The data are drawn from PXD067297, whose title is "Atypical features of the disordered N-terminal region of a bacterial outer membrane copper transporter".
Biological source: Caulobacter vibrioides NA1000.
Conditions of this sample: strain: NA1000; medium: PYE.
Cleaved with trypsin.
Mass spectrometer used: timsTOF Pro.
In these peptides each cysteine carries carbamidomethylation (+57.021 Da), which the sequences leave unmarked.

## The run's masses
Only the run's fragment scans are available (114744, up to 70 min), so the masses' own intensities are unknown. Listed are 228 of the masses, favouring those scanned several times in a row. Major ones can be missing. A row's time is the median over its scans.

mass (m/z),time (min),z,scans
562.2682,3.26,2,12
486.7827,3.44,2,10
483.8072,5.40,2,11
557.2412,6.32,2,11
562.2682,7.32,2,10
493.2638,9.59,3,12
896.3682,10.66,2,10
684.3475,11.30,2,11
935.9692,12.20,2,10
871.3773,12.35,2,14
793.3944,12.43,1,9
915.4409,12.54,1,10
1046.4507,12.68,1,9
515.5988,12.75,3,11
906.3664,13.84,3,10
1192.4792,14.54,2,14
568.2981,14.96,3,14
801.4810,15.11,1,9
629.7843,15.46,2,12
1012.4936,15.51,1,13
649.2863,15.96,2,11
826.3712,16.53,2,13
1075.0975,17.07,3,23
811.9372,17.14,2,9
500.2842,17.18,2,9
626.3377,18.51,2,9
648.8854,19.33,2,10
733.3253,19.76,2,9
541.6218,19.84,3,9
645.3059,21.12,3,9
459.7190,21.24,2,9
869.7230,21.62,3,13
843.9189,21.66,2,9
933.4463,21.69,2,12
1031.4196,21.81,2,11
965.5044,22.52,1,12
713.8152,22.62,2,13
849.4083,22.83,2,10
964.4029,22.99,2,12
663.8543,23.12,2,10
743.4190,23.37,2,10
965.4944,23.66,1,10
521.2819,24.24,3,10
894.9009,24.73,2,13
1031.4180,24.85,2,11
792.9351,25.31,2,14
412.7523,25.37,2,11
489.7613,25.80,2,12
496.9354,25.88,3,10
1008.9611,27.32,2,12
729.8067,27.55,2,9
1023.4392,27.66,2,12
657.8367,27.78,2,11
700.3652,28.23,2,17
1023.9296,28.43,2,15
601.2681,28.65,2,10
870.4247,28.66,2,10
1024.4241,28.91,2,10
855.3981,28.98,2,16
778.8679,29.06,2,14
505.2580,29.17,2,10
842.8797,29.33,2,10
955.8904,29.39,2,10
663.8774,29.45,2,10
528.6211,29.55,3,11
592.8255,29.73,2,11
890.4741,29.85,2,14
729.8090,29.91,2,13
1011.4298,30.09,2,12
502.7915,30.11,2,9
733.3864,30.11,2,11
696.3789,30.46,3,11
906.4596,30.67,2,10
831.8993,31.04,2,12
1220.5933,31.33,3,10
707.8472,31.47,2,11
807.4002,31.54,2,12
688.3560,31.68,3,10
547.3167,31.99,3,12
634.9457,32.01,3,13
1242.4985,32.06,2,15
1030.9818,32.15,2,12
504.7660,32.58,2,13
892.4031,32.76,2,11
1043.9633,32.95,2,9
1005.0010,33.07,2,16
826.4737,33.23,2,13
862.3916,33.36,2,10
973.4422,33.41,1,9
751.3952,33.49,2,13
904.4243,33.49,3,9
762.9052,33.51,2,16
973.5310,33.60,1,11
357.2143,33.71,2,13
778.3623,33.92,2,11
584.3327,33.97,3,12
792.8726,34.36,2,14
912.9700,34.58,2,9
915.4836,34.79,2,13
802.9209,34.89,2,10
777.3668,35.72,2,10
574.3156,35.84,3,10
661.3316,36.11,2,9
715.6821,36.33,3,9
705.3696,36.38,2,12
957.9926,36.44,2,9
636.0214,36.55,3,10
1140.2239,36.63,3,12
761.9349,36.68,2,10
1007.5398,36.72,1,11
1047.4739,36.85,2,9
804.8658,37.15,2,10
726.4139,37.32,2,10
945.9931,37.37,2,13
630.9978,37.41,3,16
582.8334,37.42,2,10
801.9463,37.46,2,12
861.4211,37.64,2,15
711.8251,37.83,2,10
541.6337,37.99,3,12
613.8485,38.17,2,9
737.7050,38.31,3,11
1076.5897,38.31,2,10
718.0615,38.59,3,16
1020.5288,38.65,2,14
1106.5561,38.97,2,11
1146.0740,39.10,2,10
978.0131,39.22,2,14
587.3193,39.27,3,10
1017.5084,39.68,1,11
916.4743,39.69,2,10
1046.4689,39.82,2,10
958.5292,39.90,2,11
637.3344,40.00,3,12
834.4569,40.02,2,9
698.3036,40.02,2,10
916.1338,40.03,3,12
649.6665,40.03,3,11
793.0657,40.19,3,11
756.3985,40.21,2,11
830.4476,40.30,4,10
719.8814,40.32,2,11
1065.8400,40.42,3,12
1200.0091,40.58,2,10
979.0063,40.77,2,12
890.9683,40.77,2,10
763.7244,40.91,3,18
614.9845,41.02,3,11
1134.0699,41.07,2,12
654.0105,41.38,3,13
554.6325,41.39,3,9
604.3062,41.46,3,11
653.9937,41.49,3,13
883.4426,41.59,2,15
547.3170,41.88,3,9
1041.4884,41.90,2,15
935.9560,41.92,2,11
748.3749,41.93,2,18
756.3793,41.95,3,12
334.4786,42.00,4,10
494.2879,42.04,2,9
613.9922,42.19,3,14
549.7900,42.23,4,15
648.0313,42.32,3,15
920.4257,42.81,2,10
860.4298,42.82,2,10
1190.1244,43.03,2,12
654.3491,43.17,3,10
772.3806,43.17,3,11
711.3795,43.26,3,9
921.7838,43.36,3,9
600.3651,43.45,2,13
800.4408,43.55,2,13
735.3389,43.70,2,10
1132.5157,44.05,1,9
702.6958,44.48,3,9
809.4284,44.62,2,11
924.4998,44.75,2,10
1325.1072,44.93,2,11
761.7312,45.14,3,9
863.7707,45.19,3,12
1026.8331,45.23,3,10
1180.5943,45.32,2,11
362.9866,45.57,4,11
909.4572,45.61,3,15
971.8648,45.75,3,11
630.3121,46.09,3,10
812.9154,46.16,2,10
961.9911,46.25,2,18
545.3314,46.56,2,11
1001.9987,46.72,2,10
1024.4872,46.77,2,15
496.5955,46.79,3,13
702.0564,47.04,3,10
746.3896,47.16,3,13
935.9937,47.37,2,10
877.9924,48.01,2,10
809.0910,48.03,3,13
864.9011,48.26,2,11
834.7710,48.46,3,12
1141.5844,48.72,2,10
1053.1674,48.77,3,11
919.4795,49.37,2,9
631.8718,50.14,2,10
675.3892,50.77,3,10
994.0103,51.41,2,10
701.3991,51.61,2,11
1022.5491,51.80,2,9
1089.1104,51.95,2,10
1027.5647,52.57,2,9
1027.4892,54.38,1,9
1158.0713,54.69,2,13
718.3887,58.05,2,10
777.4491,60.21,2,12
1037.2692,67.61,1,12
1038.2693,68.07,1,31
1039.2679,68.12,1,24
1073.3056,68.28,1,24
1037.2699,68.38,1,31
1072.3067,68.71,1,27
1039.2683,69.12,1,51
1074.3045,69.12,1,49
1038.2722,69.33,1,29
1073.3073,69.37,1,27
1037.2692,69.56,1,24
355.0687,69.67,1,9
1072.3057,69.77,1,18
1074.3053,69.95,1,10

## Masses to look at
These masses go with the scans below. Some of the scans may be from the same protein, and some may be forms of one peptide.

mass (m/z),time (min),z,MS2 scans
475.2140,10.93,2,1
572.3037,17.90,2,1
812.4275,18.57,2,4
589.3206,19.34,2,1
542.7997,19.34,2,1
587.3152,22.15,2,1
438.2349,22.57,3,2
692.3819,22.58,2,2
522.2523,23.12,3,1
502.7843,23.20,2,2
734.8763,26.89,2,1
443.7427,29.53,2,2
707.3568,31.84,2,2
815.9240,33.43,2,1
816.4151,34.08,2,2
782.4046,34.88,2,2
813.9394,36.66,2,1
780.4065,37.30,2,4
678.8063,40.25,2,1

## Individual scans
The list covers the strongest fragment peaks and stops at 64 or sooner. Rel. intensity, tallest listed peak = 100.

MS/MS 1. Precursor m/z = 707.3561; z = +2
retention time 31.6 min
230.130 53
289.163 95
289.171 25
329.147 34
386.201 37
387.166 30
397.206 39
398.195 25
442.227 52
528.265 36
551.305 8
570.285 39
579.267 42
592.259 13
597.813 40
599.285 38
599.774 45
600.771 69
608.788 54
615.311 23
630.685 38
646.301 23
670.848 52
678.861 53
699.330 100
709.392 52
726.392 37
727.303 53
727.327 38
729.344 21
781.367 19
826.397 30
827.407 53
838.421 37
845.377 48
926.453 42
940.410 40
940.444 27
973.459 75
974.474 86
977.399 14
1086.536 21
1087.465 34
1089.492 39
Putative peptide: GAEALGAQTFAYSK
ID confidence: likely
Other contenders: nothing close
Matched peaks:
397.206,y3
615.311,y5
329.147,b4
442.227,b5
570.285,b7
699.330,y6-NH3

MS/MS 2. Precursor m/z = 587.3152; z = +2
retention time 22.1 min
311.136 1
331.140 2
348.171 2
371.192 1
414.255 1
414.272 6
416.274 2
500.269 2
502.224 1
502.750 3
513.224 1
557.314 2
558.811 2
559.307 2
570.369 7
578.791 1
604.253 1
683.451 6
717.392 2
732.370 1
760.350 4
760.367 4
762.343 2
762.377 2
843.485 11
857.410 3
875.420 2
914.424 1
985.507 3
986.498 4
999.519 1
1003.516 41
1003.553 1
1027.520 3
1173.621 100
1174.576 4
Putative peptide: GICCLRPGIK
ID confidence: confident
Other contenders: nothing close
Matched peaks:
414.272,y4
570.369,y5
683.451,y6
843.485,y7
1003.516,y8
558.811,y9^2
331.140,b3
604.253,b5
760.367,b6
857.410,b7
914.424,b8
1027.520,b9
986.498,y8-NH3
999.519,a9
578.791,parent-NH3^2
1173.621,parent

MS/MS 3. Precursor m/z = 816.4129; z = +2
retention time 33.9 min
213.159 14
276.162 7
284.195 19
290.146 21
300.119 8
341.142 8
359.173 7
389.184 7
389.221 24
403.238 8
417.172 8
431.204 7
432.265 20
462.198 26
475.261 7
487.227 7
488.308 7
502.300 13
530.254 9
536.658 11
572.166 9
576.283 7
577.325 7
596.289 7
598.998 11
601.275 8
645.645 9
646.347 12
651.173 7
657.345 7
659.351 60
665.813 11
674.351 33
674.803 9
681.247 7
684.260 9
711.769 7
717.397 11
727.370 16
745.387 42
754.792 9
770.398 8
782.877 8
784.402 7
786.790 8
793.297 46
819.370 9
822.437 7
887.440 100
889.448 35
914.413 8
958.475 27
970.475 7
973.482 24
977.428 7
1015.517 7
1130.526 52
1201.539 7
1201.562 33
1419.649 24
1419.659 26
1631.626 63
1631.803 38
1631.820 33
Putative peptide: IVAFAN(+0.98)GAPMPSAQTR
ID confidence: probable
Other contenders: nothing close
Matched peaks:
276.162,y2
475.261,y4
659.351,y6
887.440,y8
958.475,y9
1130.526,y11
1201.562,y12
1419.659,y14
213.159,b2
284.195,b3
502.300,b5
674.351,b7
745.387,b8
973.482,b10
665.813,y13-H2O^2
727.370,b8-H2O
717.397,a8
1631.820,parent
389.221,internal VAFA

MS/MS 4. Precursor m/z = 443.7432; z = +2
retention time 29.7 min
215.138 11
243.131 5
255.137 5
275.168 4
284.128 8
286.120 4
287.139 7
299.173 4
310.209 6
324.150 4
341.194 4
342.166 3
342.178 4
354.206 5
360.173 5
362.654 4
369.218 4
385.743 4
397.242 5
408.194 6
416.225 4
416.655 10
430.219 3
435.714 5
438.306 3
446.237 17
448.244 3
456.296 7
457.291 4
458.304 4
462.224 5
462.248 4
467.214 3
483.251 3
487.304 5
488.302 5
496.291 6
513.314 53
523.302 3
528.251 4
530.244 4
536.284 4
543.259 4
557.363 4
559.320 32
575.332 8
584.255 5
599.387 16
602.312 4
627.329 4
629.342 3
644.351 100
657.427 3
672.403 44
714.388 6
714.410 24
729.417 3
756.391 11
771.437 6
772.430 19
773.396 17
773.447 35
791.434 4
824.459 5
Putative peptide: LEMGPLAR
ID confidence: confident
Other contenders: nothing close
Matched peaks:
456.296,y4
513.314,y5
644.351,y6
773.396,y7
243.131,b2
528.251,b5
496.291,y5-NH3
627.329,y6-NH3
215.138,a2
286.120,internal MGP
Further peaks fit a co-eluting peptide: ITLLSPSR, 2+, precursor 443.77. Ions: y4 446.237, y5 559.320, y6 672.403, y7 773.447

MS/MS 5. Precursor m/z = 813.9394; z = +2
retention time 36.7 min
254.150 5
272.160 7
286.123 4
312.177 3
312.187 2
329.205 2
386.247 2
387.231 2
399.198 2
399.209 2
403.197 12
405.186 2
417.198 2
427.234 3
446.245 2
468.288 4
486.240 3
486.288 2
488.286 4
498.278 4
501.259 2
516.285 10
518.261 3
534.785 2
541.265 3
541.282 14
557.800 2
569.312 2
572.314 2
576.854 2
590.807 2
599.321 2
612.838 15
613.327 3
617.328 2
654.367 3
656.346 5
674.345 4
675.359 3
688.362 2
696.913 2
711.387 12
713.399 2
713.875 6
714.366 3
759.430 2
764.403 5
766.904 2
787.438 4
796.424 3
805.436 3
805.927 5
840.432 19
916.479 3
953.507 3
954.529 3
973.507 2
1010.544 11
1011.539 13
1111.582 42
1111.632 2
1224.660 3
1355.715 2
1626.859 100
Putative peptide: VTAMLTGIEGLQTHR
ID confidence: confident
Other contenders: nothing close
Matched peaks:
312.177,y2
541.282,y4
654.367,y5
711.387,y6
840.432,y7
953.507,y8
1010.544,y9
1111.582,y10
1224.660,y11
612.838,y11^2
1355.715,y12
713.875,y13^2
764.403,y14^2
272.160,b3
403.197,b4
516.285,b5
617.328,b6
674.345,b7
787.438,b8
916.479,b9
973.507,b10
254.150,b3-H2O
498.278,b5-H2O
599.321,b6-H2O
656.346,b7-H2O
488.286,a5
1626.859,parent
1011.539,y9 isotope

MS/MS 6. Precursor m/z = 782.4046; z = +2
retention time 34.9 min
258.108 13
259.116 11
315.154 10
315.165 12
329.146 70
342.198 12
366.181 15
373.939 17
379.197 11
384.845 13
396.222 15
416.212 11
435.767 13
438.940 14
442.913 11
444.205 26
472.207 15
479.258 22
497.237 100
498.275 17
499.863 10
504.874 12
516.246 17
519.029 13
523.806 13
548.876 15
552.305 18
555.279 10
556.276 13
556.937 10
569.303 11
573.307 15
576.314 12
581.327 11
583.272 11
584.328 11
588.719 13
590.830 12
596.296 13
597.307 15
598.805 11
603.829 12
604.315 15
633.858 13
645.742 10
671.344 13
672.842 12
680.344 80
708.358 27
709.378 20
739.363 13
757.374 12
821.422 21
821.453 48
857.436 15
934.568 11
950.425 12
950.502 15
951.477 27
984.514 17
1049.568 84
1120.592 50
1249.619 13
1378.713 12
Putative peptide: SVQEAVELQTAW(+3.99)AK
ID confidence: probable
Other contenders: nothing close
Matched peaks:
479.258,y4
708.358,y6
821.453,y7
950.502,y8
1049.568,y9
1120.592,y10
1249.619,y11
315.165,b3
444.205,b4
984.514,b9
680.344,y12-H2O^2
497.237,b5-H2O
596.296,b6-H2O
416.212,a4
258.108,internal QE
329.146,internal QEA
342.198,internal VEL

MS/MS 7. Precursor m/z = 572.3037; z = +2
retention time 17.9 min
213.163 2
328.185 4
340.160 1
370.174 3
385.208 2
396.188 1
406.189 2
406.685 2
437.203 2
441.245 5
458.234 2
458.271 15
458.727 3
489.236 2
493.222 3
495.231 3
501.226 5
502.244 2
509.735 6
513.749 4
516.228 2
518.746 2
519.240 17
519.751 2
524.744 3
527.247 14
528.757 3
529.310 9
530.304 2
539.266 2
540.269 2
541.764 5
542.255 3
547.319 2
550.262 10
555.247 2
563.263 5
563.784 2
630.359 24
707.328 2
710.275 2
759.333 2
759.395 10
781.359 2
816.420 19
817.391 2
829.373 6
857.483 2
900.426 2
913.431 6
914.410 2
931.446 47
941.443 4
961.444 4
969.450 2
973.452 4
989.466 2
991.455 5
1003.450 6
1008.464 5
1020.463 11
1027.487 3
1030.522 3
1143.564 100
Putative peptide: LVDGETAPVSR
ID confidence: confident
Other contenders: nothing close
Matched peaks:
458.271,y4
529.310,y5
630.359,y6
759.395,y7
816.420,y8
931.446,y9
1030.522,y10
213.163,b2
328.185,b3
385.208,b4
441.245,y4-NH3
913.431,y9-H2O
914.410,y9-NH3
563.784,parent-NH3^2

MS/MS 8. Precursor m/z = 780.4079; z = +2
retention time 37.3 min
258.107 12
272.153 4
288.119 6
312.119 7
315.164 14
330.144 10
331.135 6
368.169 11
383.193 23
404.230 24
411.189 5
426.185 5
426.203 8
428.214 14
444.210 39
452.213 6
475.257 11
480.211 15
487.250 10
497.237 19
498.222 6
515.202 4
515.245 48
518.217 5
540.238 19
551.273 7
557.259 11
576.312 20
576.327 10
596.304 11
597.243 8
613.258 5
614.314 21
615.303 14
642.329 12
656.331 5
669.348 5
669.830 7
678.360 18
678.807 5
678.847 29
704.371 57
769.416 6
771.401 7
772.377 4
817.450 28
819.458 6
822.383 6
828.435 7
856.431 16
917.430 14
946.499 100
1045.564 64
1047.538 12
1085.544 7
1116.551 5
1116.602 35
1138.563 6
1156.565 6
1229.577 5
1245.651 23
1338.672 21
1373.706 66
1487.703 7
Compared with scan 6, the neutral mass is about 3.99 Da lighter. The peaks in common include that scan's b3 and b4. Shifted by that mass: that scan's y6 to 704.371, y7 to 817.450, y8 to 946.499, y9 to 1045.564, y10 to 1116.602.
Putative peptide: SVQEAVELQTAWAK
ID confidence: confident
Other contenders: nothing close
Matched peaks:
404.230,y3
576.312,y5
704.371,y6
817.450,y7
946.499,y8
1045.564,y9
1116.602,y10
1245.651,y11
1373.706,y12
315.164,b3
444.210,b4
515.245,b5
614.314,b6
856.431,b8
1085.544,b10
678.847,y12-NH3^2
426.203,b4-H2O
497.237,b5-H2O
498.222,b5-NH3
596.304,b6-H2O
1138.563,b11-H2O
487.250,a5
771.401,parent-H2O^2
258.107,internal QE
428.214,internal VQEA

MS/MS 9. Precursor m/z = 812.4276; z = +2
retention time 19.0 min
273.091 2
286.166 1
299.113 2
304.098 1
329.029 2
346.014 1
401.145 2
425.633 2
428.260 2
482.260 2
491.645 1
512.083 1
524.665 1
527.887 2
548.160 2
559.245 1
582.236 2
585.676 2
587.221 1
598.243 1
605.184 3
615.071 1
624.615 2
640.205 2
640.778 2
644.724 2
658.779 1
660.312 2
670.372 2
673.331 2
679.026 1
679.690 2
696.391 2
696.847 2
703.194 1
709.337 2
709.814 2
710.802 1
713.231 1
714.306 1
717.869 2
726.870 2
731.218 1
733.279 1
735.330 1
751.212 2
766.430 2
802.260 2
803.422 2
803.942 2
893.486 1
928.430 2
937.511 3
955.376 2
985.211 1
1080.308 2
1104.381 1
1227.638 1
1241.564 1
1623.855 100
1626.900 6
Putative peptide: no peptide assigned

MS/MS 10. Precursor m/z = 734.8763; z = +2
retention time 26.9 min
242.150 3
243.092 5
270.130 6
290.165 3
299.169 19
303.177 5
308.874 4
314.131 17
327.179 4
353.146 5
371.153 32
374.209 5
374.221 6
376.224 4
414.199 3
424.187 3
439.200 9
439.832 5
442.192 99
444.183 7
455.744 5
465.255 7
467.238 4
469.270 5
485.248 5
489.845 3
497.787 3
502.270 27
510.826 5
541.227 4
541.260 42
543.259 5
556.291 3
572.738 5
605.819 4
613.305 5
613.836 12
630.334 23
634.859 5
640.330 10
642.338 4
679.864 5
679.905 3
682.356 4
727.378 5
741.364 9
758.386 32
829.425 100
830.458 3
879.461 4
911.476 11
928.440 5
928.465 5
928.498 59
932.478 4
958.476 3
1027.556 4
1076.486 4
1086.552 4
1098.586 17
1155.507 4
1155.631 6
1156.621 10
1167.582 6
Putative peptide: FYETADPRLAGAR as its M+2 isotope
ID confidence: possible
Other contenders: nothing close
Matched peaks:
303.177,y3
374.209,y4
1027.556,y10
1156.621,y11
541.227,b4
1076.486,b9-NH3

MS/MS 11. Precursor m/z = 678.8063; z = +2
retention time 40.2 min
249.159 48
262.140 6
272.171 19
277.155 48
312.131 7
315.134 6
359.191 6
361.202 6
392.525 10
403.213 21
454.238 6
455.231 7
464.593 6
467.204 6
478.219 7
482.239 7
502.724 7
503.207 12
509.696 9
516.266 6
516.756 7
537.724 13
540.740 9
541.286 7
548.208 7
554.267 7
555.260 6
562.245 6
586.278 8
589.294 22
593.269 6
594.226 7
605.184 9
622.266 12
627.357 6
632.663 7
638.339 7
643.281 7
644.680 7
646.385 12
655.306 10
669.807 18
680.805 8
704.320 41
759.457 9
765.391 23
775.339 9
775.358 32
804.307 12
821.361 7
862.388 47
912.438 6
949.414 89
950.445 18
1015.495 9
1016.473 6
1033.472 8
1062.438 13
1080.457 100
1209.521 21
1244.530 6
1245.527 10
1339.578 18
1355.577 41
Putative peptide: LYMSSADWMPR
ID confidence: confident
Other contenders: nothing close
Matched peaks:
272.171,y2
403.213,y3
589.294,y4
704.320,y5
775.358,y6
862.388,y7
949.414,y8
1080.457,y9
540.740,y9^2
622.266,y10^2
277.155,b2
1062.438,y9-H2O
249.159,a2
669.807,parent-H2O^2

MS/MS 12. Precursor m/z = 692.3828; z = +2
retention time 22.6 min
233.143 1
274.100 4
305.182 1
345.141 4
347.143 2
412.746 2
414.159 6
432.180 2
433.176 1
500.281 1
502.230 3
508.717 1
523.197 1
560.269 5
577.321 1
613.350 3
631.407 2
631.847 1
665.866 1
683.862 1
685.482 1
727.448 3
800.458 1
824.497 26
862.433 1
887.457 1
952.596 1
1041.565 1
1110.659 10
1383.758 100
Putative peptide: SADASKPPLLGTAR
ID confidence: probable
Other contenders: nothing close
Matched peaks:
727.448,y7
824.497,y8
412.746,y8^2
952.596,y9
1110.659,y11
613.350,y12^2
274.100,b3
345.141,b4
432.180,b5
560.269,b6
500.281,y5-NH3
414.159,b5-H2O
683.862,parent-NH3^2
1383.758,parent

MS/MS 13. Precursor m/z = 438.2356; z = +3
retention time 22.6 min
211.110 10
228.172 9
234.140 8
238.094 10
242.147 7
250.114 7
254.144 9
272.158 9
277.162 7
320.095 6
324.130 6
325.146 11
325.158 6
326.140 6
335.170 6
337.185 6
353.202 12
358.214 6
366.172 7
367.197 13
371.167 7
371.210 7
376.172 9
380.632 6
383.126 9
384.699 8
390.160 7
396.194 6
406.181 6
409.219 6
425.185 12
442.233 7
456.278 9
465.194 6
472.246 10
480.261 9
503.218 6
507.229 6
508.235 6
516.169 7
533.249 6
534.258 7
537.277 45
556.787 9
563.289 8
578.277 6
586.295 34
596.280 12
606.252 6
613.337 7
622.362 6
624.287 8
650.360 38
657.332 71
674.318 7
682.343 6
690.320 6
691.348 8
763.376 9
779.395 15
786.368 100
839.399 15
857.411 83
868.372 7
Putative peptide: SLAALAEANTHSK
ID confidence: confident
Other contenders: nothing close
Matched peaks:
371.210,y3
472.246,y4
586.295,y5
657.332,y6
786.368,y7
857.411,y8
556.787,y11^2
613.337,y12^2
272.158,b3
456.278,b5
839.399,y8-H2O

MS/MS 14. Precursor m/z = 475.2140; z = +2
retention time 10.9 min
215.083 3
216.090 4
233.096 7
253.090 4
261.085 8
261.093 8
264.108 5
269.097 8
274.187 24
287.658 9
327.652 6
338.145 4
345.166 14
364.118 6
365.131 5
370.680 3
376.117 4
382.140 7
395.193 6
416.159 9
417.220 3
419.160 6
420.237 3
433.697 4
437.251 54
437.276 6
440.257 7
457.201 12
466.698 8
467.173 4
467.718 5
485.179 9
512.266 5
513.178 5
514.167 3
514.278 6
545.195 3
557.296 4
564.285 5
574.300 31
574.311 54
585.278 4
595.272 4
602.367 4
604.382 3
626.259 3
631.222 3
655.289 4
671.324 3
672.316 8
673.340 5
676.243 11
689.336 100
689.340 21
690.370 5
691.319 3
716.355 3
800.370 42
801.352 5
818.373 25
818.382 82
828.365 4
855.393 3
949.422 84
Putative peptide: MEDHYVR
ID confidence: confident
Other contenders: nothing close
Matched peaks:
274.187,y2
437.251,y3
574.311,y4
287.658,y4^2
689.336,y5
345.166,y5^2
818.382,y6
261.093,b2
376.117,b3
513.178,b4
676.243,b5
671.324,y5-H2O
672.316,y5-NH3
800.370,y6-H2O
801.352,y6-NH3
233.096,a2
485.179,a4
466.698,parent-NH3^2
949.422,parent
416.159,internal DHY
545.195,internal EDHY

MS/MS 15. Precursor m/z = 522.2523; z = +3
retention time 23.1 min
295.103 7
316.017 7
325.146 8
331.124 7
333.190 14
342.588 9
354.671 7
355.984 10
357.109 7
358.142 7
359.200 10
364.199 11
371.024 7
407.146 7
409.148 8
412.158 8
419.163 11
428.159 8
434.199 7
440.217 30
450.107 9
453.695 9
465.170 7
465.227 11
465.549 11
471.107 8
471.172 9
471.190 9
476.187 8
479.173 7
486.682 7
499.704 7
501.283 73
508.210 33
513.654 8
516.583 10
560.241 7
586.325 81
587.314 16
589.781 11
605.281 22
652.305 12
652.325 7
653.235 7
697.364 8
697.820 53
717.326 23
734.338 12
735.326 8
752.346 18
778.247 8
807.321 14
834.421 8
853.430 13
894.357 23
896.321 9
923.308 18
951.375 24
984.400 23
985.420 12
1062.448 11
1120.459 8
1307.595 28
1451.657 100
Putative peptide: LGSEGDYARDPAWK
ID confidence: probable
Other contenders: nothing close
Matched peaks:
333.190,y2
501.283,y4
589.781,y10^2
1307.595,y11
697.820,y12^2
465.549,y12^3
1451.657,y13
717.326,y13-H2O^2
516.583,parent-NH3^3
331.124,internal GSEG

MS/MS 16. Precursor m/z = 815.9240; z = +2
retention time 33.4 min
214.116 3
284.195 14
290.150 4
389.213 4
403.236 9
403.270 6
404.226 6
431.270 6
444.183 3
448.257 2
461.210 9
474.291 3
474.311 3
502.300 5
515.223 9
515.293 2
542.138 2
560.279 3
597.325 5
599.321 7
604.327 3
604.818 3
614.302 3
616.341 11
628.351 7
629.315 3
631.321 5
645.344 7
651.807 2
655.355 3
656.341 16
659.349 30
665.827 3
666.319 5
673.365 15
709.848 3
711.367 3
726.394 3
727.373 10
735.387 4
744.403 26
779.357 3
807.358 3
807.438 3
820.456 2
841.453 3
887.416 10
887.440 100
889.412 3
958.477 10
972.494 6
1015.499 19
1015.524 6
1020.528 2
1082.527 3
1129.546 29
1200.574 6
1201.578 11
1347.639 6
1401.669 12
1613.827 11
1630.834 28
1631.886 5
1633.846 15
Compared with scan 3, the neutral mass is about 0.98 Da lighter. The peaks in common include that scan's b3, b5, y6, y8 and y9. Moved by the same mass: that scan's b7 to 673.365, b8 to 744.403, b10 to 972.494, y11 to 1129.546, y12 to 1200.574.
Putative peptide: IVAFANGAPMPSAQTR
ID confidence: confident
Other contenders: nothing close
Matched peaks:
404.226,y3
659.349,y6
887.440,y8
958.477,y9
1015.499,y10
1129.546,y11
1200.574,y12
1347.639,y13
709.848,y14^2
284.195,b3
431.270,b4
502.300,b5
616.341,b6
673.365,b7
744.403,b8
841.453,b9
972.494,b10
665.827,y13-NH3^2
1401.669,y14-NH3
599.321,b6-NH3
655.355,b7-H2O
656.341,b7-NH3
726.394,b8-H2O
727.373,b8-NH3
403.270,a4
1630.834,parent
290.150,internal AFA

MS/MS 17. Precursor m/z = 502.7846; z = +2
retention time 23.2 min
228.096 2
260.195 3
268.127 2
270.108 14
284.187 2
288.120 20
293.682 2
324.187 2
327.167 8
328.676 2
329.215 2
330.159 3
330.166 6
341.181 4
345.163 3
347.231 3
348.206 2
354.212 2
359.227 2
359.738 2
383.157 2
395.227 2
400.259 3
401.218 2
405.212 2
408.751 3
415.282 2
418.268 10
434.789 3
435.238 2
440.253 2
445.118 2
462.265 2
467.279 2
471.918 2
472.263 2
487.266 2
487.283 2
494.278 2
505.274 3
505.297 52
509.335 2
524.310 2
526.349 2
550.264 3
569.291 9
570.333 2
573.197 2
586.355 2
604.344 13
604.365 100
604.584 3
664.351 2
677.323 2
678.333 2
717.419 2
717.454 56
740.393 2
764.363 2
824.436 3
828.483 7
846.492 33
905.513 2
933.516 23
Putative peptide: ASEIVSASIK
ID confidence: confident
Other contenders: nothing close
Matched peaks:
260.195,y2
347.231,y3
418.268,y4
505.297,y5
604.365,y6
717.454,y7
359.227,y7^2
846.492,y8
933.516,y9
288.120,b3
329.215,y3-H2O
400.259,y4-H2O
487.283,y5-H2O
586.355,y6-H2O
293.682,y6-H2O^2
828.483,y8-H2O
270.108,b3-H2O
569.291,b6-H2O
494.278,parent-NH3^2
330.166,internal SEI

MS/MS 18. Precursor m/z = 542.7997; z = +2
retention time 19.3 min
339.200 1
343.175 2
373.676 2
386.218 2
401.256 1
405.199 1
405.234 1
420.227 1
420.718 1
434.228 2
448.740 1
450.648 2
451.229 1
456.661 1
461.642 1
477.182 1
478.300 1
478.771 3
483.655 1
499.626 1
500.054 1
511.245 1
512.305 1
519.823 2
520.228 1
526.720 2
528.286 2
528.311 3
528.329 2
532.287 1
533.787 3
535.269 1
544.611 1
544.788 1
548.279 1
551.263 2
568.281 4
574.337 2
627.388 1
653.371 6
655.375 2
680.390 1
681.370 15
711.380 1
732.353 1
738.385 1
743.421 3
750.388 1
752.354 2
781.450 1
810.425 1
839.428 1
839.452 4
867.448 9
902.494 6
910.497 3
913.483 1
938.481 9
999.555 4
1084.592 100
Putative peptide: EGRPAGIWAK
ID confidence: confident
Other contenders: nothing close
Matched peaks:
574.337,y5
343.175,b3
568.281,b6
681.370,b7
867.448,b8
434.228,b8^2
938.481,b9
386.218,y3-H2O
551.263,b6-NH3
653.371,a7
839.452,a8
910.497,a9
1084.592,parent

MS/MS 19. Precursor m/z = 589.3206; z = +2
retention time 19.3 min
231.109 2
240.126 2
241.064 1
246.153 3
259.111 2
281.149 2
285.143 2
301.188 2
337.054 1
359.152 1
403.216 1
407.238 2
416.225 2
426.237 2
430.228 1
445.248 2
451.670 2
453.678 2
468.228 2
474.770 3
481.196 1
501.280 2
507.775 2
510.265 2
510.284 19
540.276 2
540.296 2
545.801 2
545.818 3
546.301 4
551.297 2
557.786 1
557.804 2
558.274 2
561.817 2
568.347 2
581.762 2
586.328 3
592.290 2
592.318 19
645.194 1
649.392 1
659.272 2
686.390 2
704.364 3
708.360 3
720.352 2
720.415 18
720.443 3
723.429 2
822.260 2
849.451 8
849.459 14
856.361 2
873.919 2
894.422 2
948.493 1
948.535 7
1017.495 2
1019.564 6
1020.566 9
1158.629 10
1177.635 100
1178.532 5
Putative peptide: SAAVEKFQAAR
ID confidence: confident
Other contenders: nothing close
Matched peaks:
246.153,y2
445.248,y4
592.318,y5
720.415,y6
849.459,y7
948.535,y8
474.770,y8^2
1019.564,y9
510.284,y9^2
545.801,y10^2
586.328,b6
416.225,y7-H2O^2
501.280,y9-H2O^2
1177.635,parent

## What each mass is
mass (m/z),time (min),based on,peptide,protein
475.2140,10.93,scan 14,MEDHYVR,LytR/AlgR-family transcriptional regulator (A0A0H3CCC8)
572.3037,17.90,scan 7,LVDGETAPVSR,LytR/AlgR-family transcriptional regulator (A0A0H3CCC8)
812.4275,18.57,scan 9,unknown,-
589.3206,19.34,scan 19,SAAVEKFQAAR,"PHB granule-associated protein, phasin2 (A0A0H3CBK2)"
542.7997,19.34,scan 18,EGRPAGIWAK,ppk1
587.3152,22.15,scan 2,GICCLRPGIK,ppk1
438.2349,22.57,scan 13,SLAALAEANTHSK,"PHB granule-associated protein, phasin2 (A0A0H3CBK2)"
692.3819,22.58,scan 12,SADASKPPLLGTAR,LytR/AlgR-family transcriptional regulator (A0A0H3CCC8)
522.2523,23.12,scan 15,LGSEGDYARDPAWK,ppk1
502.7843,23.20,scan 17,ASEIVSASIK,"PHB granule-associated protein, phasin2 (A0A0H3CBK2)"
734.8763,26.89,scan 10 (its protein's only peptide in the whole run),FYETADPRLAGAR as its M+2 isotope (uncertain),"Phage portal protein (A0A290MQ25), if the peptide is right (rests on one peptide)"
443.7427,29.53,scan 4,LEMGPLAR,LytR/AlgR-family transcriptional regulator (A0A0H3CCC8)
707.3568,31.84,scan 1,GAEALGAQTFAYSK (uncertain),"a variant or close relative of PHB granule-associated protein, phasin2 (A0A0H3CBK2), if the peptide is right"
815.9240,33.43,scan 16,IVAFANGAPMPSAQTR,ppk1
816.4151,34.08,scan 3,IVAFAN(+0.98)GAPMPSAQTR,ppk1
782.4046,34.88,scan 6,SVQEAVELQTAW(+3.99)AK,"PHB granule-associated protein, phasin2 (A0A0H3CBK2)"
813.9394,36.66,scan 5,VTAMLTGIEGLQTHR,LytR/AlgR-family transcriptional regulator (A0A0H3CCC8)
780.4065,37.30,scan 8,SVQEAVELQTAWAK,"PHB granule-associated protein, phasin2 (A0A0H3CBK2)"
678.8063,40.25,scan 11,LYMSSADWMPR,ppk1

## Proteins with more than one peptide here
- Scans 2, 3, 11, 15, 16 and 18: 5 peptides of Polyphosphate kinase (ppk1, A0A0H3C7E3). These scans cover residues 552-561, 590-599, 620-646 and 685-698 of its 738 residues.
- Scans 4, 5, 7, 12 and 14: 5 peptides of LytR/AlgR-family transcriptional regulator (CCNA_03131, A0A0H3CCC8). These scans cover residues 2-15, 180-186, 195-217 and 240-250 of its 267 residues.
- Scans 6, 8, 13, 17 and 19: 4 peptides of PHB granule-associated protein, phasin2 (CCNA_02242, A0A0H3CBK2). These scans cover residues 29-41, 88-101, 114-123 and 134-144 of its 144 residues. Scan 1 may belong here too.